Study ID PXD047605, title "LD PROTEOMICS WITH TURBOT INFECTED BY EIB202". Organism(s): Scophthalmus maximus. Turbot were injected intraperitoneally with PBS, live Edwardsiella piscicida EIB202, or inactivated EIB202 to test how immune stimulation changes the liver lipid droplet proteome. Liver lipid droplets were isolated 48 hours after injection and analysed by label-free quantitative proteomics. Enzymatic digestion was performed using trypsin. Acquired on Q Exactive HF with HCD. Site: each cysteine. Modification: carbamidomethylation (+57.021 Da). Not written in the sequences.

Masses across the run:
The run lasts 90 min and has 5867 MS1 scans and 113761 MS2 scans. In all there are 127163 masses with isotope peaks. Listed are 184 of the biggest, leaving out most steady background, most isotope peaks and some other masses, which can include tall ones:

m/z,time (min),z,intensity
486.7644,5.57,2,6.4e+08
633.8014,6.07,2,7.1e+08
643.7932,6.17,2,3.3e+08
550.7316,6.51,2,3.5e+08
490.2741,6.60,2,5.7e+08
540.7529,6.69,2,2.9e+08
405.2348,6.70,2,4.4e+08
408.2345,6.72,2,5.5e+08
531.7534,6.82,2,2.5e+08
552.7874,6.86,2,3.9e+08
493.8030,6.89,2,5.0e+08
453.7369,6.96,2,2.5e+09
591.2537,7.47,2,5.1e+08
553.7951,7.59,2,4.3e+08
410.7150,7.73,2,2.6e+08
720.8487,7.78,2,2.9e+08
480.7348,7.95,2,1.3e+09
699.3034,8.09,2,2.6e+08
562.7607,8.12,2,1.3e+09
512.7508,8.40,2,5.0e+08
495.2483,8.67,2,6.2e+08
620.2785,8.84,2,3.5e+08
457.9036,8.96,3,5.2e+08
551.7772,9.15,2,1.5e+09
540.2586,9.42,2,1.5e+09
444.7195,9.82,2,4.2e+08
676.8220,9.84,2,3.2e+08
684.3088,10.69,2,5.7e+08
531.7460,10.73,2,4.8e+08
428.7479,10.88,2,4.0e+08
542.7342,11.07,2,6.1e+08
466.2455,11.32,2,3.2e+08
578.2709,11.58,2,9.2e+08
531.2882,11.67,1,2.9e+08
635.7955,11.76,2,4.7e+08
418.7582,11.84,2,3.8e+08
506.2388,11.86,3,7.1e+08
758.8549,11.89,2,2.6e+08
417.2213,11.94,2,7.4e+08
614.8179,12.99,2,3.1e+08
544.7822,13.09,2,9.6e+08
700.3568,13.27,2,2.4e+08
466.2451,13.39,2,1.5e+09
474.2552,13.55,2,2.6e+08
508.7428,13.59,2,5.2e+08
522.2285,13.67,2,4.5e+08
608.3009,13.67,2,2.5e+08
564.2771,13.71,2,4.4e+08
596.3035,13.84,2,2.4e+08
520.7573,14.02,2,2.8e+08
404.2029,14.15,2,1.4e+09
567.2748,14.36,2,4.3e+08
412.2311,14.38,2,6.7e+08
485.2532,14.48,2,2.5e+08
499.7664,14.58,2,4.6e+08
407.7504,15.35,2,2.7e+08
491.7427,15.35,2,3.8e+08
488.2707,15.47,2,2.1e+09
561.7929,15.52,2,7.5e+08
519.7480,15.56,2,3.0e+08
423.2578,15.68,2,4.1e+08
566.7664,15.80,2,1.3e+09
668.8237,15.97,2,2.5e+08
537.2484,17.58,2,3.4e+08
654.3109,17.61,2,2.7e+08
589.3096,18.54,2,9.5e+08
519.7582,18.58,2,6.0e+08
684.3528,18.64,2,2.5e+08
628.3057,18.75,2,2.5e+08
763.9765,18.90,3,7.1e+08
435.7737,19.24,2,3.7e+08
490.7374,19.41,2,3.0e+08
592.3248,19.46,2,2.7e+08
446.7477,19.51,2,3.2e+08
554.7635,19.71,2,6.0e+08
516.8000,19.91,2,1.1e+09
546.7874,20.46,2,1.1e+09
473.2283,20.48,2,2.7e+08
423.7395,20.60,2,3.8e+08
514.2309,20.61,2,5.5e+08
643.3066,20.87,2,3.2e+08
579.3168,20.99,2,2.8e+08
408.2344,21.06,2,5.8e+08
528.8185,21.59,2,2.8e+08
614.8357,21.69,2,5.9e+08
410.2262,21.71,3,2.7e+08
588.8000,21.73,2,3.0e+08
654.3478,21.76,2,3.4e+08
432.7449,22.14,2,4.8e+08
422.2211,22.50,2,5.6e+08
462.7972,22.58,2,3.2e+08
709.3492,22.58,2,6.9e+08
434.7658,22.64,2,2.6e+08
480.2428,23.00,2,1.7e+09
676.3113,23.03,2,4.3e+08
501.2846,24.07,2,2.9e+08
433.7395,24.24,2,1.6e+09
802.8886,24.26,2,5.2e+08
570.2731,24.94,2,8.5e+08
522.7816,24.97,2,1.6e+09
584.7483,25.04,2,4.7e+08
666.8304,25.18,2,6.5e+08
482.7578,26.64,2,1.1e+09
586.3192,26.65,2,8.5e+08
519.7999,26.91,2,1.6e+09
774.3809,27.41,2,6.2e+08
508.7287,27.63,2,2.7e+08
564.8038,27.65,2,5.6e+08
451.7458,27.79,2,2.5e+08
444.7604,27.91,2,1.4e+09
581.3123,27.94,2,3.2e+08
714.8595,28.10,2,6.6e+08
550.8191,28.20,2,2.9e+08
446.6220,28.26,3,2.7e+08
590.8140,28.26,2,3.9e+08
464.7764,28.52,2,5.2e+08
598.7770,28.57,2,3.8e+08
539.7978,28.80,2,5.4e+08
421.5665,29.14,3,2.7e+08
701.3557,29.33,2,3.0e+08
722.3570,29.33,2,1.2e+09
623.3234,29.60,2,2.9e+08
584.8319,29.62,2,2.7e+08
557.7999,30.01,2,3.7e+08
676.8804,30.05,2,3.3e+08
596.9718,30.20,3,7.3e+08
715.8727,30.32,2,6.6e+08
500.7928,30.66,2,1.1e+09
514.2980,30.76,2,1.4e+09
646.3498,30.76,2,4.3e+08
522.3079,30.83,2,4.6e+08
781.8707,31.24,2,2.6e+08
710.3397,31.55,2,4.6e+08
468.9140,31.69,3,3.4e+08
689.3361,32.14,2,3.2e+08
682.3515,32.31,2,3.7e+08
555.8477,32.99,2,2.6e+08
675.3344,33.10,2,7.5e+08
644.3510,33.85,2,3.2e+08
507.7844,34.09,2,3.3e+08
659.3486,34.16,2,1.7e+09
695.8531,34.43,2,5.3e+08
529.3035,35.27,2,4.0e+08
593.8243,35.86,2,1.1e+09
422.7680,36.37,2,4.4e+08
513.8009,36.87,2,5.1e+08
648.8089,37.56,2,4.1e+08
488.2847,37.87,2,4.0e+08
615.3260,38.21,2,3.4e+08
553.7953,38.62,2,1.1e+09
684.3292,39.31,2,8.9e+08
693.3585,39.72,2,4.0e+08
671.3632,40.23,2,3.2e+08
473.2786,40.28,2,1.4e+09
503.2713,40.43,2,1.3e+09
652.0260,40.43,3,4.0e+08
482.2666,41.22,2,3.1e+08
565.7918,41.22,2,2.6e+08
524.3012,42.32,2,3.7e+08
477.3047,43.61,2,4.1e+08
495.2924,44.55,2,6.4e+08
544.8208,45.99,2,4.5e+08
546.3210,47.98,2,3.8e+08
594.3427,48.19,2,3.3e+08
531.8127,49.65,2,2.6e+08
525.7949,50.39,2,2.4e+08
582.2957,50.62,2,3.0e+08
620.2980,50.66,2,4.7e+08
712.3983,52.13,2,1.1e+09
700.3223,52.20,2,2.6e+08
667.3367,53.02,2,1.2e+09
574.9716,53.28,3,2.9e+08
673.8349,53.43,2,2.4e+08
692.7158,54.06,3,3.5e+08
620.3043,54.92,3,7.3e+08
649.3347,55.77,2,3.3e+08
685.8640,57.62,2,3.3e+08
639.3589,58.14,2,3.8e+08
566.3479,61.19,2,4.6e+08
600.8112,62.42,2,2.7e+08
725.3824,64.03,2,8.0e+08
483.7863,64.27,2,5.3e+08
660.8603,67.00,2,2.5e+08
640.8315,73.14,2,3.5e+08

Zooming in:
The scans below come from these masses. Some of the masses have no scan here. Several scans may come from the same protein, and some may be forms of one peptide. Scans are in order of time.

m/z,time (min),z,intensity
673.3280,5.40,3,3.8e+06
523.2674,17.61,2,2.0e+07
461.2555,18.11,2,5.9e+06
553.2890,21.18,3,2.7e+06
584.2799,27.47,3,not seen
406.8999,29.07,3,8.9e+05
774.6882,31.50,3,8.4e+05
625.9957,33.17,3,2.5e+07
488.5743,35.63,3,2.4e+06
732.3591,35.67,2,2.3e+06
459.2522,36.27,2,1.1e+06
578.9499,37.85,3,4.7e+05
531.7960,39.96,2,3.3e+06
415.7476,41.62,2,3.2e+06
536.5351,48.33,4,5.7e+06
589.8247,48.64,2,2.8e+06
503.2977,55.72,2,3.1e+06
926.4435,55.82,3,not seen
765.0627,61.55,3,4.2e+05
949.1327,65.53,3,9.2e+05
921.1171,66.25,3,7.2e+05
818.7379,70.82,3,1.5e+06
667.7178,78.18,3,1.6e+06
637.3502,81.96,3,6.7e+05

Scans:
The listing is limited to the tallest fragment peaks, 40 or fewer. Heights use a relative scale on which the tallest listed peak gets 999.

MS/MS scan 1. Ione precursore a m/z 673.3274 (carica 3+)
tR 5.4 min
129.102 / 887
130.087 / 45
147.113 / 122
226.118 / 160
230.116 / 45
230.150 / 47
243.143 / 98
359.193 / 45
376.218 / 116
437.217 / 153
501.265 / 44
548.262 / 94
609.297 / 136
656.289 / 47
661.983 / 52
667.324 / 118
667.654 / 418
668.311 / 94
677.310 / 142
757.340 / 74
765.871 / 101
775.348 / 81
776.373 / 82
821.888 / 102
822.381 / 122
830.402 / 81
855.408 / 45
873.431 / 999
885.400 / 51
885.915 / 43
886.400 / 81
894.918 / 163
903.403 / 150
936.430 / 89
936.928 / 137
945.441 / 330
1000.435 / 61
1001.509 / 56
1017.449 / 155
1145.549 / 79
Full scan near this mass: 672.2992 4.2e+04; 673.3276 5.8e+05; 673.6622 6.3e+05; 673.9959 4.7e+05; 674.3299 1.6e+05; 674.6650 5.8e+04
Proposed peptide: KTEEGETQNKPVEGDTQK
Conf.: 0.99
Source protein: Trans-Golgi network integral membrane protein 2 (tgoln2, A0A8D3BY32)
Fragment ions:
129.102 / 887 y1-H2O
130.087 / 45 y1-NH3
147.113 / 122 y1
226.118 / 160 unknown
230.116 / 45 internal TQ
230.150 / 47 b2
243.143 / 98 internal NK
359.193 / 45 b3
376.218 / 116 y3
437.217 / 153 y8 2+
501.265 / 44 y9 2+
548.262 / 94 y5
609.297 / 136 unknown
656.289 / 47 b6-H2O
661.983 / 52 unknown
667.324 / 118 prec-H2O 3+
667.654 / 418 prec-NH3 3+
668.311 / 94 unknown
677.310 / 142 y6
757.340 / 74 b7-H2O
765.871 / 101 y14 2+
775.348 / 81 b7
776.373 / 82 y7
821.888 / 102 b15 2+
822.381 / 122 unknown
830.402 / 81 y15 2+
855.408 / 45 y8-H2O
873.431 / 999 y8
885.400 / 51 b8-H2O
885.915 / 43 y16-H2O 2+
886.400 / 81 y16-NH3 2+
894.918 / 163 y16 2+
903.403 / 150 b8
936.430 / 89 b17 2+
936.928 / 137 y17-NH3 2+
945.441 / 330 y17 2+
1000.435 / 61 b9-NH3
1001.509 / 56 y9
1017.449 / 155 b9
1145.549 / 79 b10

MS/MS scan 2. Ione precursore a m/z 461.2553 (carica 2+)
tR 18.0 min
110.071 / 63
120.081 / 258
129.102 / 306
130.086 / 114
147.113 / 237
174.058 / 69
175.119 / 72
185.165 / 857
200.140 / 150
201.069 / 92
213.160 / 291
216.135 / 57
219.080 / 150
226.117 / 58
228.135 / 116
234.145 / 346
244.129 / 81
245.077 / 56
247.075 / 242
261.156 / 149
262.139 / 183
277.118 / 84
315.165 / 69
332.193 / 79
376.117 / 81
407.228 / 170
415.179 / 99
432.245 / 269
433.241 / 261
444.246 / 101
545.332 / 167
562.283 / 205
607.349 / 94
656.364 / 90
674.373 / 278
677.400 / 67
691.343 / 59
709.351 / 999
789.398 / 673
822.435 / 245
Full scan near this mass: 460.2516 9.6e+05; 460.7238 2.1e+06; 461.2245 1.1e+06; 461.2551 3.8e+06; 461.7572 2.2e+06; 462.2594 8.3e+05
Proposed peptide: VLFETANK
Conf.: 0.99
Source protein: Putative transmembrane protein 256 (SMAX5B_012920, A0A2U9BA57)
Fragment ions:
110.071 / 63 unknown
120.081 / 258 imm. F
129.102 / 306 y1-H2O
130.086 / 114 y1-NH3
147.113 / 237 y1
174.058 / 69 unknown
175.119 / 72 unknown
185.165 / 857 a2
200.140 / 150 unknown
201.069 / 92 unknown
213.160 / 291 b2
216.135 / 57 unknown
219.080 / 150 unknown
226.117 / 58 unknown
228.135 / 116 unknown
234.145 / 346 unknown
244.129 / 81 y2-NH3
245.077 / 56 unknown
247.075 / 242 unknown
261.156 / 149 y2
262.139 / 183 unknown
277.118 / 84 internal FE
315.165 / 69 y3-NH3
332.193 / 79 y3
376.117 / 81 unknown
407.228 / 170 unknown
415.179 / 99 unknown
432.245 / 269 unknown
433.241 / 261 y4
444.246 / 101 unknown
545.332 / 167 unknown
562.283 / 205 y5
607.349 / 94 unknown
656.364 / 90 unknown
674.373 / 278 unknown
677.400 / 67 unknown
691.343 / 59 y6-H2O
709.351 / 999 y6
789.398 / 673 unknown
822.435 / 245 y7
Looks chimeric with: MDELGIDK, 2+, precursor 460.72. Ions: 247.08: b2, 262.14: y2, 376.12: b3, 432.25: y4, 545.33: y5, 674.37: y6, 789.40: y7

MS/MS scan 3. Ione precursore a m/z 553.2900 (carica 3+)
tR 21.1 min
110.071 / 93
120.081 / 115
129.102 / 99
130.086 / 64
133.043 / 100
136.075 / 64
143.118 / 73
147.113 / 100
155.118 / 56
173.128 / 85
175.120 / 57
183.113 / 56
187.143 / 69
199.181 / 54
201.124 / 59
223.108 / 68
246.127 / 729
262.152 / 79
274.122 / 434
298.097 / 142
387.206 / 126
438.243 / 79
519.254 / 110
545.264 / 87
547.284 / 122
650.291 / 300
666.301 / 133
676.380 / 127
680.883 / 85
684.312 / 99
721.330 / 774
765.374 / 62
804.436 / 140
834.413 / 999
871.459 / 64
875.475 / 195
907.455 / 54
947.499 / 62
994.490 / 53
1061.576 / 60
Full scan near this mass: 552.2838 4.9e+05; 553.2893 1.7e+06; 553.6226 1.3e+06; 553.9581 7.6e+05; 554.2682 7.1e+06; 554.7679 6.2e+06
Proposed peptide: CHSIVSVAQFRPEK
Conf.: 0.99
Source protein: GDP-Man:Man(3)GlcNAc(2)-PP-Dol alpha-1,2-mannosyltransferase (alg11, A0A2U9AVT0)
Fragment ions:
110.071 / 93 imm. H
120.081 / 115 imm. F
129.102 / 99 y1-H2O
130.086 / 64 y1-NH3
133.043 / 100 a1
136.075 / 64 unknown
143.118 / 73 unknown
147.113 / 100 y1
155.118 / 56 unknown
173.128 / 85 unknown
175.120 / 57 unknown
183.113 / 56 unknown
187.143 / 69 unknown
199.181 / 54 unknown
201.124 / 59 unknown
223.108 / 68 unknown
246.127 / 729 unknown
262.152 / 79 unknown
274.122 / 434 unknown
298.097 / 142 b2
387.206 / 126 unknown
438.243 / 79 y7 2+
519.254 / 110 unknown
545.264 / 87 unknown
547.284 / 122 prec-H2O 3+
650.291 / 300 unknown
666.301 / 133 b6-H2O
676.380 / 127 y5
680.883 / 85 y12 2+
684.312 / 99 b6
721.330 / 774 unknown
765.374 / 62 b7-H2O
804.436 / 140 y6
834.413 / 999 unknown
871.459 / 64 unknown
875.475 / 195 y7
907.455 / 54 unknown
947.499 / 62 unknown
994.490 / 53 unknown
1061.576 / 60 y9

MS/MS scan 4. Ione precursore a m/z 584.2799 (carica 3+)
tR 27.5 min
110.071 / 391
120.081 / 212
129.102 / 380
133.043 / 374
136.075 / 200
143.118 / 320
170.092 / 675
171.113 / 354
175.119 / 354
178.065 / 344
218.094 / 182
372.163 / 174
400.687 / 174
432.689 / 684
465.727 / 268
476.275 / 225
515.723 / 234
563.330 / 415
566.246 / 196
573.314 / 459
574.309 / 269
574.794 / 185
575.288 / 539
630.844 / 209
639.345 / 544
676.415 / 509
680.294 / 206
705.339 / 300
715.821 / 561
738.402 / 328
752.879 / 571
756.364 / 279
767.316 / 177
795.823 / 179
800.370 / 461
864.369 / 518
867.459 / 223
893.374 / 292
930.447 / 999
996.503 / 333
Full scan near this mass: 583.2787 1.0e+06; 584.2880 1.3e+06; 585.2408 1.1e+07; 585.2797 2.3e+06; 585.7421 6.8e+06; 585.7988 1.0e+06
Proposed peptide: SHFISTTLPM[+15.9949]DCAVR
Conf.: 0.90
Source protein: Ufm1-specific protease 2 (ufsp2, A0A8D3A673)
Fragment ions:
110.071 / 391 imm. H
120.081 / 212 imm. F
129.102 / 380 unknown
133.043 / 374 imm. C(cam)
136.075 / 200 unknown
143.118 / 320 unknown
170.092 / 675 unknown
171.113 / 354 unknown
175.119 / 354 y1
178.065 / 344 unknown
218.094 / 182 unknown
372.163 / 174 b3
400.687 / 174 y7-CH4SO 2+
432.689 / 684 y7 2+
465.727 / 268 unknown
476.275 / 225 unknown
515.723 / 234 unknown
563.330 / 415 unknown
566.246 / 196 unknown
573.314 / 459 unknown
574.309 / 269 unknown
574.794 / 185 unknown
575.288 / 539 unknown
630.844 / 209 unknown
639.345 / 544 unknown
676.415 / 509 unknown
680.294 / 206 unknown
705.339 / 300 unknown
715.821 / 561 unknown
738.402 / 328 unknown
752.879 / 571 unknown
756.364 / 279 b7-H2O
767.316 / 177 y6
795.823 / 179 unknown
800.370 / 461 y7-CH4SO
864.369 / 518 y7
867.459 / 223 unknown
893.374 / 292 unknown
930.447 / 999 unknown
996.503 / 333 unknown

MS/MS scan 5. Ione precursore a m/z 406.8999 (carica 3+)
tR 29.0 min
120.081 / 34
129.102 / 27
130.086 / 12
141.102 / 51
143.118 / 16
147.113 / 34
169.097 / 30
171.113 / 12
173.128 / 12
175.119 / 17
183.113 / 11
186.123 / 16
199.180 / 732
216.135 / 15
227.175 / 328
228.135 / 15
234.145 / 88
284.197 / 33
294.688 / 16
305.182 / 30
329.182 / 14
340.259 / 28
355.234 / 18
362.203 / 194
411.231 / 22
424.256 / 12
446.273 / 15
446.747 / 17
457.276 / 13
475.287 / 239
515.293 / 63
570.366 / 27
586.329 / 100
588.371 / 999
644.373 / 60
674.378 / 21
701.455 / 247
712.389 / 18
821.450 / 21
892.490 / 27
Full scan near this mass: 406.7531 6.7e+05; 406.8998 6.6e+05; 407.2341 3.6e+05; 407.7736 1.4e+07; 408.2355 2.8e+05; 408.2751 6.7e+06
Proposed peptide: LNVAFEELKR
Conf.: 0.90
Source protein: GDP-Man:Man(3)GlcNAc(2)-PP-Dol alpha-1,2-mannosyltransferase (alg11, A0A2U9AVT0)
Fragment ions:
120.081 / 34 imm. F
129.102 / 27 unknown
130.086 / 12 unknown
141.102 / 51 unknown
143.118 / 16 unknown
147.113 / 34 unknown
169.097 / 30 unknown
171.113 / 12 unknown
173.128 / 12 unknown
175.119 / 17 y1
183.113 / 11 unknown
186.123 / 16 unknown
199.180 / 732 unknown
216.135 / 15 unknown
227.175 / 328 unknown
228.135 / 15 b2
234.145 / 88 unknown
284.197 / 33 unknown
294.688 / 16 unknown
305.182 / 30 unknown
329.182 / 14 y5-NH3 2+
340.259 / 28 unknown
355.234 / 18 unknown
362.203 / 194 unknown
411.231 / 22 y6 2+
424.256 / 12 unknown
446.273 / 15 unknown
446.747 / 17 y7 2+
457.276 / 13 unknown
475.287 / 239 unknown
515.293 / 63 unknown
570.366 / 27 unknown
586.329 / 100 unknown
588.371 / 999 unknown
644.373 / 60 unknown
674.378 / 21 y5
701.455 / 247 unknown
712.389 / 18 unknown
821.450 / 21 y6
892.490 / 27 y7

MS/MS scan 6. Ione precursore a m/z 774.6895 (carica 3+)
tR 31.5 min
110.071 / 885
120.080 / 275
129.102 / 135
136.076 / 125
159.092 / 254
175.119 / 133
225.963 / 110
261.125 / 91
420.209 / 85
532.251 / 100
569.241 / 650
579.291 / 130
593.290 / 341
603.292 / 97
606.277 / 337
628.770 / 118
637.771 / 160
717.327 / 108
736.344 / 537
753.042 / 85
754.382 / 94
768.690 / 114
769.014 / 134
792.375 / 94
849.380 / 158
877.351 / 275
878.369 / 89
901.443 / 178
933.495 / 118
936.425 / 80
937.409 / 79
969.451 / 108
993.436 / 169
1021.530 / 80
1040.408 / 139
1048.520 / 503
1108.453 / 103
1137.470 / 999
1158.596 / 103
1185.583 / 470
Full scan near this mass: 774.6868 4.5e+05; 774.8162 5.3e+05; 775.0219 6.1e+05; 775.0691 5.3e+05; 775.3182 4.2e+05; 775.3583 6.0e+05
Proposed peptide: DNRPTVAFFHPYCNAGGGGER
Conf.: 0.99
Source protein: GDP-Man:Man(3)GlcNAc(2)-PP-Dol alpha-1,2-mannosyltransferase (alg11, A0A2U9AVT0)
Fragment ions:
110.071 / 885 imm. H
120.080 / 275 imm. F
129.102 / 135 unknown
136.076 / 125 imm. Y
159.092 / 254 unknown
175.119 / 133 y1
225.963 / 110 unknown
261.125 / 91 internal PY
420.209 / 85 unknown
532.251 / 100 y6
569.241 / 650 y11 2+
579.291 / 130 unknown
593.290 / 341 b10 2+
603.292 / 97 y7
606.277 / 337 unknown
628.770 / 118 y12-H2O 2+
637.771 / 160 y12 2+
717.327 / 108 y8
736.344 / 537 y20 3+
753.042 / 85 unknown
754.382 / 94 b7
768.690 / 114 prec-H2O 3+
769.014 / 134 prec-NH3 3+
792.375 / 94 unknown
849.380 / 158 unknown
877.351 / 275 y9
878.369 / 89 unknown
901.443 / 178 b8
933.495 / 118 unknown
936.425 / 80 unknown
937.409 / 79 unknown
969.451 / 108 unknown
993.436 / 169 unknown
1021.530 / 80 unknown
1040.408 / 139 y10
1048.520 / 503 b9
1108.453 / 103 unknown
1137.470 / 999 y11
1158.596 / 103 unknown
1185.583 / 470 b10

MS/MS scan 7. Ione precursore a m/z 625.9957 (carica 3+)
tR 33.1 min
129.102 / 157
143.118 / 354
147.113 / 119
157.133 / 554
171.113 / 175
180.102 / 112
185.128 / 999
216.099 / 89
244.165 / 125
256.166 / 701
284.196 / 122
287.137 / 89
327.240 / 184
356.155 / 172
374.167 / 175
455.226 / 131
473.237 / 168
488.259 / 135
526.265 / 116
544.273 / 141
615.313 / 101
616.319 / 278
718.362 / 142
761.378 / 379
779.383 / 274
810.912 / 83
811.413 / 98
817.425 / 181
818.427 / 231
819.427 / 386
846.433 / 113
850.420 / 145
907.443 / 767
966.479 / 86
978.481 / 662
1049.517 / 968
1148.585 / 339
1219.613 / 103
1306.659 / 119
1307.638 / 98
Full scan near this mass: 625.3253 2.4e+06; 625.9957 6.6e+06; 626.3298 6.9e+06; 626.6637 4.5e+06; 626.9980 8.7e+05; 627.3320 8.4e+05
Proposed peptide: LAAVSGASAVAAGAYGAHGFK
Conf.: 0.99
Source protein: Putative transmembrane protein 256 (SMAX5B_012920, A0A2U9BA57)
Fragment ions:
129.102 / 157 y1-H2O
143.118 / 354 internal AV-CO
147.113 / 119 y1
157.133 / 554 a2
171.113 / 175 internal AV
180.102 / 112 unknown
185.128 / 999 b2
216.099 / 89 internal SGA
244.165 / 125 unknown
256.166 / 701 b3
284.196 / 122 unknown
287.137 / 89 internal GASA
327.240 / 184 unknown
356.155 / 172 unknown
374.167 / 175 unknown
455.226 / 131 unknown
473.237 / 168 unknown
488.259 / 135 y4
526.265 / 116 unknown
544.273 / 141 unknown
615.313 / 101 unknown
616.319 / 278 y6
718.362 / 142 unknown
761.378 / 379 y17 2+
779.383 / 274 y7
810.912 / 83 y18 2+
811.413 / 98 y18 2+ iso1
817.425 / 181 unknown
818.427 / 231 unknown
819.427 / 386 unknown
846.433 / 113 y19 2+
850.420 / 145 y8
907.443 / 767 y9
966.479 / 86 unknown
978.481 / 662 y10
1049.517 / 968 y11
1148.585 / 339 y12
1219.613 / 103 y13
1306.659 / 119 y14
1307.638 / 98 unknown

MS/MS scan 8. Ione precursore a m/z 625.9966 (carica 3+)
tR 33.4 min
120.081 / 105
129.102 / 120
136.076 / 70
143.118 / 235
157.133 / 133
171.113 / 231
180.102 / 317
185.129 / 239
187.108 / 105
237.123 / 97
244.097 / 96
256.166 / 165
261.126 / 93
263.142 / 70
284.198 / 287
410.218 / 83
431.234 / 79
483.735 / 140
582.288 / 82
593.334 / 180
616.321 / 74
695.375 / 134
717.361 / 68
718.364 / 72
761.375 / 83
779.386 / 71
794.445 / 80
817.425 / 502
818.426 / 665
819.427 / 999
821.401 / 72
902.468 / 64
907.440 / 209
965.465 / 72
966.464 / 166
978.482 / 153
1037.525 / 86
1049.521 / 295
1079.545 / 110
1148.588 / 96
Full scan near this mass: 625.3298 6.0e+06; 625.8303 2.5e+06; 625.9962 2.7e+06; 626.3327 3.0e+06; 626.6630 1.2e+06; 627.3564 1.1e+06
Same precursor as scan 7 and at about the same time. Shared peaks include that scan's b3, y6, y7, y9, y10, y11, y12 and y17 2+.
Proposed peptide: LAAVSGASAVAAGAYGAHGFK
Conf.: 0.90
Source protein: Putative transmembrane protein 256 (SMAX5B_012920, A0A2U9BA57)
Fragment ions:
120.081 / 105 imm. F
129.102 / 120 y1-H2O
136.076 / 70 imm. Y
143.118 / 235 unknown
157.133 / 133 a2
171.113 / 231 unknown
180.102 / 317 unknown
185.129 / 239 b2
187.108 / 105 unknown
237.123 / 97 unknown
244.097 / 96 unknown
256.166 / 165 b3
261.126 / 93 unknown
263.142 / 70 unknown
284.198 / 287 unknown
410.218 / 83 unknown
431.234 / 79 unknown
483.735 / 140 unknown
582.288 / 82 unknown
593.334 / 180 unknown
616.321 / 74 y6
695.375 / 134 unknown
717.361 / 68 unknown
718.364 / 72 unknown
761.375 / 83 y17 2+
779.386 / 71 y7
794.445 / 80 unknown
817.425 / 502 unknown
818.426 / 665 unknown
819.427 / 999 unknown
821.401 / 72 unknown
902.468 / 64 unknown
907.440 / 209 y9
965.465 / 72 unknown
966.464 / 166 unknown
978.482 / 153 y10
1037.525 / 86 unknown
1049.521 / 295 y11
1079.545 / 110 unknown
1148.588 / 96 y12

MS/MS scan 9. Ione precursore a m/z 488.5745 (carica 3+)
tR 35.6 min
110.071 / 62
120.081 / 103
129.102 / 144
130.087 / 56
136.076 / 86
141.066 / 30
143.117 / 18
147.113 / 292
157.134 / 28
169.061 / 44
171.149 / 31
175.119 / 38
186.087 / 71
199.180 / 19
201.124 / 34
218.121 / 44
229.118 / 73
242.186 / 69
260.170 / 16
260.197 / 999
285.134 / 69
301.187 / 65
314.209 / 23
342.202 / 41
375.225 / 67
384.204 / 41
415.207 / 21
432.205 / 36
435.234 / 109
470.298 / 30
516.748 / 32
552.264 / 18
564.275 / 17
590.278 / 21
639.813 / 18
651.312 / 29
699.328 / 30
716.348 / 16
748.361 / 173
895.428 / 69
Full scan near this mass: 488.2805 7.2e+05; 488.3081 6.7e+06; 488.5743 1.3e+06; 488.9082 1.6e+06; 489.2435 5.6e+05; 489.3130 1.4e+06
Proposed peptide: ANVFHFPSEPYR
Conf.: 0.99
Source protein: Ufm1-specific protease 2 (ufsp2, A0A8D3A673)
Fragment ions:
110.071 / 62 imm. H
120.081 / 103 imm. F
129.102 / 144 unknown
130.087 / 56 unknown
136.076 / 86 imm. Y
141.066 / 30 unknown
143.117 / 18 unknown
147.113 / 292 unknown
157.134 / 28 unknown
169.061 / 44 b2-NH3
171.149 / 31 unknown
175.119 / 38 y1
186.087 / 71 b2
199.180 / 19 unknown
201.124 / 34 unknown
218.121 / 44 y3 2+
229.118 / 73 unknown
242.186 / 69 unknown
260.170 / 16 unknown
260.197 / 999 unknown
285.134 / 69 unknown
301.187 / 65 unknown
314.209 / 23 unknown
342.202 / 41 unknown
375.225 / 67 unknown
384.204 / 41 internal VFH
415.207 / 21 unknown
432.205 / 36 internal FHF
435.234 / 109 y3
470.298 / 30 unknown
516.748 / 32 y8 2+
552.264 / 18 unknown
564.275 / 17 y4
590.278 / 21 y9 2+
639.813 / 18 y10 2+
651.312 / 29 y5
699.328 / 30 b6-NH3
716.348 / 16 b6
748.361 / 173 y6
895.428 / 69 y7

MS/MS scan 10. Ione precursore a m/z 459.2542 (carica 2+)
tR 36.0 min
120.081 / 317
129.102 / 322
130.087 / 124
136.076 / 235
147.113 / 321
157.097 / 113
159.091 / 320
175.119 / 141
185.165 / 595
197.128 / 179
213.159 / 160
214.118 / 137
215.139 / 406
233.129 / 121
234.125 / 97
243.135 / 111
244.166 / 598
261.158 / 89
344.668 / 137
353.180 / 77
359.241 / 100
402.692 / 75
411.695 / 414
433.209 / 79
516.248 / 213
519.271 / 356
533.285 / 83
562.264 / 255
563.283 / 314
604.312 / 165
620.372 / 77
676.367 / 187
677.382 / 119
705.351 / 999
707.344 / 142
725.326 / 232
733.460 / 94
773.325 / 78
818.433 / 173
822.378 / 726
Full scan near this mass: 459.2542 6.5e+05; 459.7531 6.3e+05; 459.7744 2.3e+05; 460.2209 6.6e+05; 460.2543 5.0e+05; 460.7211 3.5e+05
Proposed peptide: VLWCAIR
Conf.: 0.98
Source protein: GDP-Man:Man(3)GlcNAc(2)-PP-Dol alpha-1,2-mannosyltransferase (alg11, A0A2U9AVT0)
Fragment ions:
120.081 / 317 unknown
129.102 / 322 unknown
130.087 / 124 unknown
136.076 / 235 unknown
147.113 / 321 unknown
157.097 / 113 unknown
159.091 / 320 imm. W
175.119 / 141 y1
185.165 / 595 a2
197.128 / 179 unknown
213.159 / 160 b2
214.118 / 137 unknown
215.139 / 406 unknown
233.129 / 121 unknown
234.125 / 97 unknown
243.135 / 111 unknown
244.166 / 598 unknown
261.158 / 89 unknown
344.668 / 137 y5-NH3 2+
353.180 / 77 y5 2+
359.241 / 100 y3
402.692 / 75 unknown
411.695 / 414 unknown
433.209 / 79 unknown
516.248 / 213 unknown
519.271 / 356 y4
533.285 / 83 unknown
562.264 / 255 unknown
563.283 / 314 unknown
604.312 / 165 unknown
620.372 / 77 unknown
676.367 / 187 unknown
677.382 / 119 unknown
705.351 / 999 y5
707.344 / 142 unknown
725.326 / 232 unknown
733.460 / 94 unknown
773.325 / 78 unknown
818.433 / 173 y6
822.378 / 726 unknown

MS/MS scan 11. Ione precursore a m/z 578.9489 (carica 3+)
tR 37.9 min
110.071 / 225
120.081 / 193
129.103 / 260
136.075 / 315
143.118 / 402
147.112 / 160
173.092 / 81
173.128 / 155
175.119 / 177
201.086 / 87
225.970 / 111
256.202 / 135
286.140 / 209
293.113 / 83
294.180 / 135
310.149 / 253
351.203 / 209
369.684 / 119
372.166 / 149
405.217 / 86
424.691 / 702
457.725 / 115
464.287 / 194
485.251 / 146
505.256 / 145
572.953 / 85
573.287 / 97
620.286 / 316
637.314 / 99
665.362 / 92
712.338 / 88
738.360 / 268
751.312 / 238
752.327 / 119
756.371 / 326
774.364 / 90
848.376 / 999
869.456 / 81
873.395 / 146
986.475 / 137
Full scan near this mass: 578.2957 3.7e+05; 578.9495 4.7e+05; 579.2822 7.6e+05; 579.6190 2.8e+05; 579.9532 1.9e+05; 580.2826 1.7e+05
Relative to scan 4, the neutral mass is about 15.99 Da lighter. Recurring here: that scan's b3 and y1. Moved by the same mass, divided by the ion's charge: scan 4's y7 to 848.38, y7 2+ to 424.69.
Proposed peptide: SHFISTTLPMDCAVR
Conf.: 0.99
Source protein: Ufm1-specific protease 2 (ufsp2, A0A8D3A673)
Fragment ions:
110.071 / 225 imm. H
120.081 / 193 imm. F
129.103 / 260 unknown
136.075 / 315 unknown
143.118 / 402 unknown
147.112 / 160 unknown
173.092 / 81 unknown
173.128 / 155 unknown
175.119 / 177 y1
201.086 / 87 unknown
225.970 / 111 unknown
256.202 / 135 unknown
286.140 / 209 unknown
293.113 / 83 unknown
294.180 / 135 unknown
310.149 / 253 unknown
351.203 / 209 unknown
369.684 / 119 unknown
372.166 / 149 b3
405.217 / 86 unknown
424.691 / 702 y7 2+
457.725 / 115 unknown
464.287 / 194 unknown
485.251 / 146 b4
505.256 / 145 y4
572.953 / 85 unknown
573.287 / 97 unknown
620.286 / 316 y5
637.314 / 99 unknown
665.362 / 92 unknown
712.338 / 88 unknown
738.360 / 268 unknown
751.312 / 238 unknown
752.327 / 119 unknown
756.371 / 326 b7-H2O
774.364 / 90 unknown
848.376 / 999 y7
869.456 / 81 b8-H2O
873.395 / 146 unknown
986.475 / 137 unknown

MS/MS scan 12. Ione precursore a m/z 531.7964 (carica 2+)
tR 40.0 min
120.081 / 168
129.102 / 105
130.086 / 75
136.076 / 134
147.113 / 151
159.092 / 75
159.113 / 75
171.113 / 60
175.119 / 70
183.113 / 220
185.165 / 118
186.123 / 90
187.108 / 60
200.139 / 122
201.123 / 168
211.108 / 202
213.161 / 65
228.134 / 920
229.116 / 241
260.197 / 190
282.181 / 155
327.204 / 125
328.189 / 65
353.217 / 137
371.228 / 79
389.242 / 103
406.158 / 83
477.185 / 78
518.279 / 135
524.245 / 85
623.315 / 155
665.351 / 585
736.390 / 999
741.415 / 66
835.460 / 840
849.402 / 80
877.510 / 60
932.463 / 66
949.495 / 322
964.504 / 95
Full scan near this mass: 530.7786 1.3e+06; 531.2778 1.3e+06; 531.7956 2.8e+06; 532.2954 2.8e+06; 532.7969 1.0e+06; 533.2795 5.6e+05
Compared with scan 5, this peptide measures about 156.10 Da lighter. Shared peaks include scan 5's b2. Moved by the same mass: that scan's y5 to 518.28 (y4 here), y6 to 665.35 (y5 here), y7 to 736.39 (y6 here).
Proposed peptide: LNVAFEELK
Conf.: 0.99
Source protein: GDP-Man:Man(3)GlcNAc(2)-PP-Dol alpha-1,2-mannosyltransferase (alg11, A0A2U9AVT0)
Fragment ions:
120.081 / 168 imm. F
129.102 / 105 y1-H2O
130.086 / 75 y1-NH3
136.076 / 134 unknown
147.113 / 151 y1
159.092 / 75 unknown
159.113 / 75 unknown
171.113 / 60 internal VA
175.119 / 70 unknown
183.113 / 220 unknown
185.165 / 118 unknown
186.123 / 90 unknown
187.108 / 60 unknown
200.139 / 122 a2
201.123 / 168 unknown
211.108 / 202 b2-NH3
213.161 / 65 unknown
228.134 / 920 b2
229.116 / 241 unknown
260.197 / 190 y2
282.181 / 155 unknown
327.204 / 125 b3
328.189 / 65 unknown
353.217 / 137 unknown
371.228 / 79 y3-H2O
389.242 / 103 y3
406.158 / 83 unknown
477.185 / 78 unknown
518.279 / 135 y4
524.245 / 85 unknown
623.315 / 155 unknown
665.351 / 585 y5
736.390 / 999 y6
741.415 / 66 unknown
835.460 / 840 y7
849.402 / 80 unknown
877.510 / 60 unknown
932.463 / 66 y8-NH3
949.495 / 322 y8
964.504 / 95 unknown

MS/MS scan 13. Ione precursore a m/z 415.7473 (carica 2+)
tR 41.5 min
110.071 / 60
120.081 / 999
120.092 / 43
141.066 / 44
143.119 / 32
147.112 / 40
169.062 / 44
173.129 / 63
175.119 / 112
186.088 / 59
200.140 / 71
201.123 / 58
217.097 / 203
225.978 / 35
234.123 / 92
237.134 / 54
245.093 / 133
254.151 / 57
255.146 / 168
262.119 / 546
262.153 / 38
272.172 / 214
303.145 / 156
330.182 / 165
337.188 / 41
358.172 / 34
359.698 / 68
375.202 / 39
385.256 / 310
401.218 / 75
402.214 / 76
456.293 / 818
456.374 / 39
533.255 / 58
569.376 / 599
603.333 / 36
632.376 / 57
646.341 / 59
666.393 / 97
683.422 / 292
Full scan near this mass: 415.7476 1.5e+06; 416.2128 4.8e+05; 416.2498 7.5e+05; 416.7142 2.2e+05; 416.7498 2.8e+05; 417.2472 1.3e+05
Proposed peptide: FNIALPR
Conf.: 0.99
Source protein: GDP-Man:Man(3)GlcNAc(2)-PP-Dol alpha-1,2-mannosyltransferase (alg11, A0A2U9AVT0)
Fragment ions:
110.071 / 60 unknown
120.081 / 999 imm. F
120.092 / 43 unknown
141.066 / 44 unknown
143.119 / 32 unknown
147.112 / 40 unknown
169.062 / 44 unknown
173.129 / 63 unknown
175.119 / 112 y1
186.088 / 59 unknown
200.140 / 71 unknown
201.123 / 58 unknown
217.097 / 203 unknown
225.978 / 35 unknown
234.123 / 92 a2
237.134 / 54 unknown
245.093 / 133 b2-NH3
254.151 / 57 unknown
255.146 / 168 y2-NH3
262.119 / 546 b2
262.153 / 38 unknown
272.172 / 214 y2
303.145 / 156 unknown
330.182 / 165 unknown
337.188 / 41 unknown
358.172 / 34 b3-NH3
359.698 / 68 unknown
375.202 / 39 b3
385.256 / 310 y3
401.218 / 75 unknown
402.214 / 76 unknown
456.293 / 818 y4
456.374 / 39 unknown
533.255 / 58 unknown
569.376 / 599 y5
603.333 / 36 unknown
632.376 / 57 unknown
646.341 / 59 unknown
666.393 / 97 y6-NH3
683.422 / 292 y6

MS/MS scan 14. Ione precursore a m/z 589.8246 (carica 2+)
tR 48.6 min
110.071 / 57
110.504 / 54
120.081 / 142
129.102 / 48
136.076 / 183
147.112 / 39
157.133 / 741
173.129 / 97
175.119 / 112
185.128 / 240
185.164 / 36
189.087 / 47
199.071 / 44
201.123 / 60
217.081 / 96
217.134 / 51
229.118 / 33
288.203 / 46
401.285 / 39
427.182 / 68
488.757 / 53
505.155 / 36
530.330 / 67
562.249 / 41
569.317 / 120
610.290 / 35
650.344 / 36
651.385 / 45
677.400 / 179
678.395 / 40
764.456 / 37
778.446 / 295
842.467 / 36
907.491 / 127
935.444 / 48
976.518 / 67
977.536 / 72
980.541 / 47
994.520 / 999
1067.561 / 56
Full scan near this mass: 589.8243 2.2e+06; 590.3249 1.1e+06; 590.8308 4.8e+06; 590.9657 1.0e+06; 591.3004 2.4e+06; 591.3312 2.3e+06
Proposed peptide: AISETFEILR
Conf.: 0.99
Source protein: Ufm1-specific protease 2 (ufsp2, A0A8D3A673)
Fragment ions:
110.071 / 57 unknown
110.504 / 54 unknown
120.081 / 142 imm. F
129.102 / 48 unknown
136.076 / 183 unknown
147.112 / 39 unknown
157.133 / 741 a2
173.129 / 97 internal IS-CO
175.119 / 112 y1
185.128 / 240 b2
185.164 / 36 unknown
189.087 / 47 internal SE-CO
199.071 / 44 internal SE-H2O
201.123 / 60 internal IS
217.081 / 96 internal SE
217.134 / 51 unknown
229.118 / 33 unknown
288.203 / 46 y2
401.285 / 39 y3
427.182 / 68 unknown
488.757 / 53 y8-H2O 2+
505.155 / 36 unknown
530.330 / 67 y4
562.249 / 41 unknown
569.317 / 120 unknown
610.290 / 35 unknown
650.344 / 36 unknown
651.385 / 45 unknown
677.400 / 179 y5
678.395 / 40 unknown
764.456 / 37 unknown
778.446 / 295 y6
842.467 / 36 unknown
907.491 / 127 y7
935.444 / 48 unknown
976.518 / 67 y8-H2O
977.536 / 72 unknown
980.541 / 47 unknown
994.520 / 999 y8
1067.561 / 56 unknown

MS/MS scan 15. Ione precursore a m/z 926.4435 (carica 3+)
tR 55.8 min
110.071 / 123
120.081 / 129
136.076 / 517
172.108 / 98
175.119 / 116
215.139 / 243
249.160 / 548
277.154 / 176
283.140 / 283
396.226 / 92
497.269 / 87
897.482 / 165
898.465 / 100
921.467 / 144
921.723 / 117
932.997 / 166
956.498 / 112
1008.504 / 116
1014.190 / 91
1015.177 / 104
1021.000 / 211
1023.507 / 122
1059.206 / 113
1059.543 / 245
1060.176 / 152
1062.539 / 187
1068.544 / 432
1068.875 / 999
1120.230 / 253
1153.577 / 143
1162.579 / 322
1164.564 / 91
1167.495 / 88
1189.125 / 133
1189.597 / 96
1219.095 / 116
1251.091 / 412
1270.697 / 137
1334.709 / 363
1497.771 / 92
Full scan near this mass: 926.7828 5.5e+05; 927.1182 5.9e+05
Proposed peptide: YLGGCSVGSYVHYPTISTDM[+15.9949]LSVVR
Conf.: 0.90
Source protein: GDP-Man:Man(3)GlcNAc(2)-PP-Dol alpha-1,2-mannosyltransferase (alg11, A0A2U9AVT0)
Fragment ions:
110.071 / 123 imm. H
120.081 / 129 unknown
136.076 / 517 imm. Y
172.108 / 98 unknown
175.119 / 116 y1
215.139 / 243 unknown
249.160 / 548 a2
277.154 / 176 b2
283.140 / 283 unknown
396.226 / 92 unknown
497.269 / 87 unknown
897.482 / 165 unknown
898.465 / 100 unknown
921.467 / 144 unknown
921.723 / 117 unknown
932.997 / 166 unknown
956.498 / 112 unknown
1008.504 / 116 unknown
1014.190 / 91 unknown
1015.177 / 104 unknown
1021.000 / 211 y18 2+
1023.507 / 122 y9
1059.206 / 113 unknown
1059.543 / 245 unknown
1060.176 / 152 unknown
1062.539 / 187 unknown
1068.544 / 432 unknown
1068.875 / 999 unknown
1120.230 / 253 unknown
1153.577 / 143 unknown
1162.579 / 322 unknown
1164.564 / 91 unknown
1167.495 / 88 unknown
1189.125 / 133 unknown
1189.597 / 96 unknown
1219.095 / 116 y23-CH4SO 2+
1251.091 / 412 y23 2+
1270.697 / 137 y12-CH4SO
1334.709 / 363 y12
1497.771 / 92 y13

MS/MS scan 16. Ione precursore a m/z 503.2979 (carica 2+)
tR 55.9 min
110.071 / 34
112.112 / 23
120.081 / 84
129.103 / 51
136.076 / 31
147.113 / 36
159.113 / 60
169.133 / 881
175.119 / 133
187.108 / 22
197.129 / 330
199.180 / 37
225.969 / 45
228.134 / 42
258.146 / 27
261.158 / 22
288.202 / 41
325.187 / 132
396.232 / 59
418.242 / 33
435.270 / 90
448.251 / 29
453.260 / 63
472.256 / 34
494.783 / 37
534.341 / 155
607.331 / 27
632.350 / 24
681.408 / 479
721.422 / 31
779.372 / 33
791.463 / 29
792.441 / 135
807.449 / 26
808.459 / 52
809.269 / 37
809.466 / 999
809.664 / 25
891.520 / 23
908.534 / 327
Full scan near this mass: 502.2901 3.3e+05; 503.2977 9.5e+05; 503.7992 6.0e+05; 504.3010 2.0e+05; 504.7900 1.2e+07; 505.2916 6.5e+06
Proposed peptide: PVQFVFLR
Conf.: 0.99
Source protein: GDP-Man:Man(3)GlcNAc(2)-PP-Dol alpha-1,2-mannosyltransferase (alg11, A0A2U9AVT0)
Fragment ions:
110.071 / 34 unknown
112.112 / 23 unknown
120.081 / 84 imm. F
129.103 / 51 unknown
136.076 / 31 unknown
147.113 / 36 unknown
159.113 / 60 unknown
169.133 / 881 a2
175.119 / 133 y1
187.108 / 22 unknown
197.129 / 330 b2
199.180 / 37 unknown
225.969 / 45 unknown
228.134 / 42 internal VQ
258.146 / 27 unknown
261.158 / 22 internal FL
288.202 / 41 y2
325.187 / 132 b3
396.232 / 59 unknown
418.242 / 33 y3-NH3
435.270 / 90 y3
448.251 / 29 unknown
453.260 / 63 unknown
472.256 / 34 b4
494.783 / 37 prec-NH3 2+
534.341 / 155 y4
607.331 / 27 unknown
632.350 / 24 unknown
681.408 / 479 y5
721.422 / 31 unknown
779.372 / 33 unknown
791.463 / 29 unknown
792.441 / 135 y6-NH3
807.449 / 26 unknown
808.459 / 52 unknown
809.269 / 37 unknown
809.466 / 999 y6
809.664 / 25 unknown
891.520 / 23 unknown
908.534 / 327 y7

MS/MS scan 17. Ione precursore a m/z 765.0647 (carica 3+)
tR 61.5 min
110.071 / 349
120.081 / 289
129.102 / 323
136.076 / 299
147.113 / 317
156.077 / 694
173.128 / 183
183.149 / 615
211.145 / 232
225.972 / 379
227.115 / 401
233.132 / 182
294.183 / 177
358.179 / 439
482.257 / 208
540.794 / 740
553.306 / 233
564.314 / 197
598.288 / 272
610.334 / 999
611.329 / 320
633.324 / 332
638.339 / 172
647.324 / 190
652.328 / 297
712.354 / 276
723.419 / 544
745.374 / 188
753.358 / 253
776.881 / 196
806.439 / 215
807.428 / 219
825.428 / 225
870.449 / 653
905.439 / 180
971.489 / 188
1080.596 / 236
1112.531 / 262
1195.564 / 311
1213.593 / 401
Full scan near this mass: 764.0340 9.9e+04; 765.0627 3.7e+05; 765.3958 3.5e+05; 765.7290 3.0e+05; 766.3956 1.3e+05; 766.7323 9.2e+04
Proposed peptide: ELANHFLTEGTPIM[+15.9949]IGGGVLAH
Conf.: 0.90
Source protein: Ufm1-specific protease 2 (ufsp2, A0A8D3A673)
Fragment ions:
110.071 / 349 imm. H
120.081 / 289 imm. F
129.102 / 323 unknown
136.076 / 299 unknown
147.113 / 317 unknown
156.077 / 694 y1
173.128 / 183 unknown
183.149 / 615 internal PI-CO
211.145 / 232 internal PI
225.972 / 379 unknown
227.115 / 401 y2
233.132 / 182 unknown
294.183 / 177 unknown
358.179 / 439 internal PIM[+15.9949]
482.257 / 208 unknown
540.794 / 740 y11 2+
553.306 / 233 y6
564.314 / 197 unknown
598.288 / 272 b11-H2O 2+
610.334 / 999 y7
611.329 / 320 unknown
633.324 / 332 unknown
638.339 / 172 unknown
647.324 / 190 unknown
652.328 / 297 unknown
712.354 / 276 b6
723.419 / 544 y8
745.374 / 188 unknown
753.358 / 253 unknown
776.881 / 196 b14-H2O 2+
806.439 / 215 unknown
807.428 / 219 b7-H2O
825.428 / 225 b7
870.449 / 653 y9
905.439 / 180 unknown
971.489 / 188 unknown
1080.596 / 236 y11
1112.531 / 262 b10
1195.564 / 311 b11-H2O
1213.593 / 401 b11

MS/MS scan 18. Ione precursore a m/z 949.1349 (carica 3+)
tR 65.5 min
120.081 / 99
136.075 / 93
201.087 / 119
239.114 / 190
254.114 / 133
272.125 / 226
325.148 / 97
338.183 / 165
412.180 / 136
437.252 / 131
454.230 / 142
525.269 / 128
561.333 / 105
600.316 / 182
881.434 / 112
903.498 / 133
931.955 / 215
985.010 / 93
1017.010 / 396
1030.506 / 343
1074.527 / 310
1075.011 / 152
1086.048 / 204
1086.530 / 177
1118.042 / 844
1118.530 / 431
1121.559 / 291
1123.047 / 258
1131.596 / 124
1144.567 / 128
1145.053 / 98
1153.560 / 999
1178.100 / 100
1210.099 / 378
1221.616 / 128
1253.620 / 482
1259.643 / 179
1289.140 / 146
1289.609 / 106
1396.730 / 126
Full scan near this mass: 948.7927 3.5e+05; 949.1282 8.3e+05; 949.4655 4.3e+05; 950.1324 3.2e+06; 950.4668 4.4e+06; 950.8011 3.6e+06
Proposed peptide: THVVYPPCDVSAFLDIPLEEDGDKK as its M+1 isotope
Conf.: 0.90
Source protein: GDP-Man:Man(3)GlcNAc(2)-PP-Dol alpha-1,2-mannosyltransferase (alg11, A0A2U9AVT0)
Fragment ions:
120.081 / 99 imm. F
136.075 / 93 imm. Y
201.087 / 119 unknown
239.114 / 190 b2
254.114 / 133 unknown
272.125 / 226 unknown
325.148 / 97 unknown
338.183 / 165 b3
412.180 / 136 unknown
437.252 / 131 b4
454.230 / 142 unknown
525.269 / 128 unknown
561.333 / 105 unknown
600.316 / 182 b5
881.434 / 112 unknown
903.498 / 133 unknown
931.955 / 215 unknown
985.010 / 93 unknown
1017.010 / 396 unknown
1030.506 / 343 y9
1074.527 / 310 y19 2+
1075.011 / 152 unknown
1086.048 / 204 unknown
1086.530 / 177 unknown
1118.042 / 844 unknown
1118.530 / 431 unknown
1121.559 / 291 unknown
1123.047 / 258 y20 2+
1131.596 / 124 unknown
1144.567 / 128 unknown
1145.053 / 98 unknown
1153.560 / 999 unknown
1178.100 / 100 unknown
1210.099 / 378 unknown
1221.616 / 128 unknown
1253.620 / 482 unknown
1259.643 / 179 unknown
1289.140 / 146 unknown
1289.609 / 106 unknown
1396.730 / 126 unknown

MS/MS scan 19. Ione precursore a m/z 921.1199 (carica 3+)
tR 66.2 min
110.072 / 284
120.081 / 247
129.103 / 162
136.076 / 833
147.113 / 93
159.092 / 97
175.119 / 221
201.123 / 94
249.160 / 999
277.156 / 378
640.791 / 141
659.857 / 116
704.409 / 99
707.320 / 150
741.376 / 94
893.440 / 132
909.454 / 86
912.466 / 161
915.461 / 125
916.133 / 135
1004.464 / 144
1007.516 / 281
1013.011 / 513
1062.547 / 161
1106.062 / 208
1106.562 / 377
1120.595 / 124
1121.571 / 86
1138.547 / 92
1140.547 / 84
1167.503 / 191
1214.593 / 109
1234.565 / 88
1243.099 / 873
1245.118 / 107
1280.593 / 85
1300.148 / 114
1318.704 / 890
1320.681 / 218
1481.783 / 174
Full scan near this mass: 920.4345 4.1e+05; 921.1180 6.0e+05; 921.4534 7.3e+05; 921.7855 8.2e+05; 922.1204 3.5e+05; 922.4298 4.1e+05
Relative to scan 15, the neutral mass is about 15.97 Da lighter. Shared peaks include scan 15's b2 and y1. Shifted by that mass, divided by the ion's charge: scan 15's y9 to 1007.52, y13 to 1481.78, y18 2+ to 1013.01, y23 2+ to 1243.10.
Proposed peptide: YLGGCSVGSYVHYPTISTDMLSVVR
Conf.: 0.90
Source protein: GDP-Man:Man(3)GlcNAc(2)-PP-Dol alpha-1,2-mannosyltransferase (alg11, A0A2U9AVT0)
Fragment ions:
110.072 / 284 imm. H
120.081 / 247 unknown
129.103 / 162 unknown
136.076 / 833 imm. Y
147.113 / 93 unknown
159.092 / 97 unknown
175.119 / 221 y1
201.123 / 94 internal IS
249.160 / 999 a2
277.156 / 378 b2
640.791 / 141 b12 2+
659.857 / 116 y12 2+
704.409 / 99 y6
707.320 / 150 unknown
741.376 / 94 unknown
893.440 / 132 unknown
909.454 / 86 unknown
912.466 / 161 unknown
915.461 / 125 unknown
916.133 / 135 unknown
1004.464 / 144 unknown
1007.516 / 281 y9
1013.011 / 513 y18 2+
1062.547 / 161 y19 2+
1106.062 / 208 y20 2+
1106.562 / 377 y20 2+ iso1
1120.595 / 124 y10
1121.571 / 86 unknown
1138.547 / 92 unknown
1140.547 / 84 unknown
1167.503 / 191 unknown
1214.593 / 109 y22 2+
1234.565 / 88 unknown
1243.099 / 873 y23 2+
1245.118 / 107 unknown
1280.593 / 85 unknown
1300.148 / 114 unknown
1318.704 / 890 y12
1320.681 / 218 unknown
1481.783 / 174 y13

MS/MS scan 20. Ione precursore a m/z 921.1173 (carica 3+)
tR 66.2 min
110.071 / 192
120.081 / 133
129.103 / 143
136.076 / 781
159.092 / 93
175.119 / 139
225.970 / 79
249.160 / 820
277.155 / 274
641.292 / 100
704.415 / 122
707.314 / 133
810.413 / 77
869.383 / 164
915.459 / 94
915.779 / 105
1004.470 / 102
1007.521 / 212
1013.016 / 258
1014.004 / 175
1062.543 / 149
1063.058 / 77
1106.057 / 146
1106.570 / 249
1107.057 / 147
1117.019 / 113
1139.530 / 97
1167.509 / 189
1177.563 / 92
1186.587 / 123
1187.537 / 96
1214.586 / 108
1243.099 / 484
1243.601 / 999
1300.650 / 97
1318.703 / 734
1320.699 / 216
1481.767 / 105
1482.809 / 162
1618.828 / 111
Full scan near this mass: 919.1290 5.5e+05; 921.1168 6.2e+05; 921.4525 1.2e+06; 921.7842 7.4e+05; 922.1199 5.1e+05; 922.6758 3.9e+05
The same precursor as scan 19 and at about the same time. Shared peaks include that scan's y9, y12, y13, y18 2+, y19 2+, y20 2+, y22 2+ and y23 2+.
Proposed peptide: YLGGCSVGSYVHYPTISTDMLSVVR
Conf.: 0.90
Source protein: GDP-Man:Man(3)GlcNAc(2)-PP-Dol alpha-1,2-mannosyltransferase (alg11, A0A2U9AVT0)
Fragment ions:
110.071 / 192 imm. H
120.081 / 133 unknown
129.103 / 143 unknown
136.076 / 781 imm. Y
159.092 / 93 unknown
175.119 / 139 y1
225.970 / 79 unknown
249.160 / 820 a2
277.155 / 274 b2
641.292 / 100 unknown
704.415 / 122 y6
707.314 / 133 unknown
810.413 / 77 unknown
869.383 / 164 unknown
915.459 / 94 unknown
915.779 / 105 unknown
1004.470 / 102 unknown
1007.521 / 212 y9
1013.016 / 258 y18 2+
1014.004 / 175 unknown
1062.543 / 149 y19 2+
1063.058 / 77 unknown
1106.057 / 146 y20 2+
1106.570 / 249 unknown
1107.057 / 147 unknown
1117.019 / 113 unknown
1139.530 / 97 unknown
1167.509 / 189 unknown
1177.563 / 92 y21-NH3 2+
1186.587 / 123 unknown
1187.537 / 96 unknown
1214.586 / 108 y22 2+
1243.099 / 484 y23 2+
1243.601 / 999 y23 2+ iso1
1300.650 / 97 unknown
1318.703 / 734 y12
1320.699 / 216 unknown
1481.767 / 105 y13
1482.809 / 162 unknown
1618.828 / 111 y14

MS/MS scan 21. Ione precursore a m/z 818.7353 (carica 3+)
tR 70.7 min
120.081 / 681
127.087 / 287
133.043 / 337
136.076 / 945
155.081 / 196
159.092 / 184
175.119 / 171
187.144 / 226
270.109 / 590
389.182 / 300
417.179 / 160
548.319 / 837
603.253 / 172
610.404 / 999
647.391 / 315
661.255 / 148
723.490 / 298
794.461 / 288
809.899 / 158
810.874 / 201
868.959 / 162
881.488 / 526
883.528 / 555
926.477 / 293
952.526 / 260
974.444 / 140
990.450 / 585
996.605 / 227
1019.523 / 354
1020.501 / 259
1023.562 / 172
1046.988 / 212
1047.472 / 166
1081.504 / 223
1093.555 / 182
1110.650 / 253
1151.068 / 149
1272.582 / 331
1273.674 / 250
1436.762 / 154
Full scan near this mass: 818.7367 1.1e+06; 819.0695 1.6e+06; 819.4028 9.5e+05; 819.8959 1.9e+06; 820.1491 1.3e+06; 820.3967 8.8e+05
Proposed peptide: GPDFWDQTAYYNLCLPLRPK
Conf.: 0.99
Source protein: Ufm1-specific protease 2 (ufsp2, A0A8D3A673)
Fragment ions:
120.081 / 681 imm. F
127.087 / 287 a2
133.043 / 337 imm. C(cam)
136.076 / 945 imm. Y
155.081 / 196 b2
159.092 / 184 imm. W
175.119 / 171 unknown
187.144 / 226 unknown
270.109 / 590 b3
389.182 / 300 a4
417.179 / 160 b4
548.319 / 837 unknown
603.253 / 172 b5
610.404 / 999 y5
647.391 / 315 unknown
661.255 / 148 unknown
723.490 / 298 y6
794.461 / 288 unknown
809.899 / 158 unknown
810.874 / 201 unknown
868.959 / 162 y14 2+
881.488 / 526 unknown
883.528 / 555 y7
926.477 / 293 y15 2+
952.526 / 260 unknown
974.444 / 140 unknown
990.450 / 585 unknown
996.605 / 227 y8
1019.523 / 354 y16 2+
1020.501 / 259 unknown
1023.562 / 172 unknown
1046.988 / 212 unknown
1047.472 / 166 unknown
1081.504 / 223 unknown
1093.555 / 182 unknown
1110.650 / 253 y9
1151.068 / 149 unknown
1272.582 / 331 unknown
1273.674 / 250 unknown
1436.762 / 154 y11
Looks chimeric with: TLTDAHQLNYDPHNPFDLCAASFVPLYR, 4+, precursor 819.65. Ions: 175.12: y1, 548.32: y4, 647.39: y5, 794.46: y6, 881.49: y7, 952.53: y8, 1023.56: y9, 1272.58: b11

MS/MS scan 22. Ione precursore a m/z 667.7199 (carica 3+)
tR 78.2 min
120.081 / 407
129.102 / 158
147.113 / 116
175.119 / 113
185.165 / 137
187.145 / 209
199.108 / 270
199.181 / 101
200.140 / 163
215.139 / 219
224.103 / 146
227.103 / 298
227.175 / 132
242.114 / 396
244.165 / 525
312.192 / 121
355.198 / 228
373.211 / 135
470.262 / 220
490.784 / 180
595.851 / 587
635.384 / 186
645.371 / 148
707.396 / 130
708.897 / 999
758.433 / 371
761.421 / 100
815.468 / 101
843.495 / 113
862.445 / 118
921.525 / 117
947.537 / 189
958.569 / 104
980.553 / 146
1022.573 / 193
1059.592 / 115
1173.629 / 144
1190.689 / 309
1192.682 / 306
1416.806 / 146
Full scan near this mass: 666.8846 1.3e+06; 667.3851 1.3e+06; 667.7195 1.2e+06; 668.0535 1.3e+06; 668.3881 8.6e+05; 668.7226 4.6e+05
Proposed peptide: GTTLLVPEPLHFLLPEPK
Conf.: 0.99
Source protein: Ufm1-specific protease 2 (ufsp2, A0A8D3A673)
Fragment ions:
120.081 / 407 imm. F
129.102 / 158 y1-H2O
147.113 / 116 y1
175.119 / 113 unknown
185.165 / 137 unknown
187.145 / 209 internal TL-CO
199.108 / 270 internal PE-CO
199.181 / 101 internal LL-CO
200.140 / 163 unknown
215.139 / 219 internal TL
224.103 / 146 unknown
227.103 / 298 internal PE
227.175 / 132 internal LL
242.114 / 396 b3-H2O
244.165 / 525 y2
312.192 / 121 unknown
355.198 / 228 b4-H2O
373.211 / 135 b4
470.262 / 220 y4
490.784 / 180 y8 2+
595.851 / 587 y10 2+
635.384 / 186 unknown
645.371 / 148 unknown
707.396 / 130 unknown
708.897 / 999 y12 2+
758.433 / 371 y13 2+
761.421 / 100 unknown
815.468 / 101 unknown
843.495 / 113 y7
862.445 / 118 unknown
921.525 / 117 unknown
947.537 / 189 unknown
958.569 / 104 unknown
980.553 / 146 y8
1022.573 / 193 unknown
1059.592 / 115 unknown
1173.629 / 144 unknown
1190.689 / 309 y10
1192.682 / 306 unknown
1416.806 / 146 y12

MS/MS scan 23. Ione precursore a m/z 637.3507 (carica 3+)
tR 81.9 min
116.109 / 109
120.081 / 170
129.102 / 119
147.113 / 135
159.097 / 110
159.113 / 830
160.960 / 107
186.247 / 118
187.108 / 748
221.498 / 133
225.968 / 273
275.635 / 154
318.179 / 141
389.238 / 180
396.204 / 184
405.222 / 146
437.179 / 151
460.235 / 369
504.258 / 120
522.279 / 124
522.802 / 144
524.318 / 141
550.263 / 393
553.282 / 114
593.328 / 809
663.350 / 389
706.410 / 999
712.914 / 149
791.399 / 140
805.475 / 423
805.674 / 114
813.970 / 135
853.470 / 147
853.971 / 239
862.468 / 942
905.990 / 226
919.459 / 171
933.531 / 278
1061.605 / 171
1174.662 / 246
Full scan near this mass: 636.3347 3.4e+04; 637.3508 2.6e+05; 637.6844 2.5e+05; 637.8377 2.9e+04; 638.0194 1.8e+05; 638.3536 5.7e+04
Proposed peptide: VSPSDHLIQQVLGFLEK
Conf.: 0.99
Source protein: Methyltransferase type 11 domain-containing protein (F2P81_020942, A0A6A4S1R3)
Fragment ions:
116.109 / 109 unknown
120.081 / 170 imm. F
129.102 / 119 y1-H2O
147.113 / 135 y1
159.097 / 110 unknown
159.113 / 830 a2
160.960 / 107 unknown
186.247 / 118 unknown
187.108 / 748 b2
221.498 / 133 unknown
225.968 / 273 unknown
275.635 / 154 unknown
318.179 / 141 internal LGF
389.238 / 180 y3
396.204 / 184 unknown
405.222 / 146 unknown
437.179 / 151 internal PSDH
460.235 / 369 unknown
504.258 / 120 unknown
522.279 / 124 unknown
522.802 / 144 unknown
524.318 / 141 unknown
550.263 / 393 internal PSDHL
553.282 / 114 b10 2+
593.328 / 809 y5
663.350 / 389 unknown
706.410 / 999 y6
712.914 / 149 y12 2+
791.399 / 140 unknown
805.475 / 423 y7
805.674 / 114 unknown
813.970 / 135 unknown
853.470 / 147 y15-H2O 2+
853.971 / 239 y15-NH3 2+
862.468 / 942 y15 2+
905.990 / 226 y16 2+
919.459 / 171 unknown
933.531 / 278 y8
1061.605 / 171 y9
1174.662 / 246 y10

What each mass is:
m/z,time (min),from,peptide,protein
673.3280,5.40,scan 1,KTEEGETQNKPVEGDTQK,tgoln2
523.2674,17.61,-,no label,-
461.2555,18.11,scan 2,VLFETANK,Putative transmembrane protein 256 (A0A2U9BA57)
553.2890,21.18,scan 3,CHSIVSVAQFRPEK,alg11
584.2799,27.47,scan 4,SHFISTTLPM[+15.9949]DCAVR,ufsp2
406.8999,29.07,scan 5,LNVAFEELKR,alg11
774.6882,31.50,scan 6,DNRPTVAFFHPYCNAGGGGER,alg11
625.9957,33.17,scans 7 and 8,LAAVSGASAVAAGAYGAHGFK,Putative transmembrane protein 256 (A0A2U9BA57)
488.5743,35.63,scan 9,ANVFHFPSEPYR,ufsp2
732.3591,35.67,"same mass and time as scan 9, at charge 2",ANVFHFPSEPYR,ufsp2
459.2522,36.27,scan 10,VLWCAIR,alg11
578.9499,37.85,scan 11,SHFISTTLPMDCAVR,ufsp2
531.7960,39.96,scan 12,LNVAFEELK,alg11
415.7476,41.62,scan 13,FNIALPR,alg11
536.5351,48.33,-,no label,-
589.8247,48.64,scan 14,AISETFEILR,ufsp2
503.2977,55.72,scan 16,PVQFVFLR,alg11
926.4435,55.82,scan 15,YLGGCSVGSYVHYPTISTDM[+15.9949]LSVVR,alg11
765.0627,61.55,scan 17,ELANHFLTEGTPIM[+15.9949]IGGGVLAH,ufsp2
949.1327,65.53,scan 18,THVVYPPCDVSAFLDIPLEEDGDKK as its M+1 isotope,alg11
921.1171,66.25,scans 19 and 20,YLGGCSVGSYVHYPTISTDMLSVVR,alg11
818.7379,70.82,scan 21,GPDFWDQTAYYNLCLPLRPK,ufsp2
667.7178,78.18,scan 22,GTTLLVPEPLHFLLPEPK,ufsp2
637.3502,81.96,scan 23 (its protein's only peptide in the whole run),VSPSDHLIQQVLGFLEK,Methyltransferase type 11 domain-containing protein (A0A6A4S1R3) (rests on one peptide)

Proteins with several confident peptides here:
- Scans 2, 7 and 8: 2 peptides of Putative transmembrane protein 256 (SMAX5B_012920, A0A2U9BA57). These scans cover residues 10-30 and 40-47 of its 114 residues.
- Scans 3, 5, 6, 10, 12, 13, 15, 16, 18, 19 and 20: 9 peptides of GDP-Man:Man(3)GlcNAc(2)-PP-Dol alpha-1,2-mannosyltransferase (alg11, A0A2U9AVT0). These scans cover residues 58-85, 118-132, 185-209, 273-311 and 374-383 of its 496 residues.
- Scans 4, 9, 11, 14, 17, 21 and 22: 6 peptides of Ufm1-specific protease 2 (ufsp2, A0A8D3A673). These scans cover residues 75-84, 181-195, 230-247, 286-297, 425-446 and 488-507 of its 509 residues.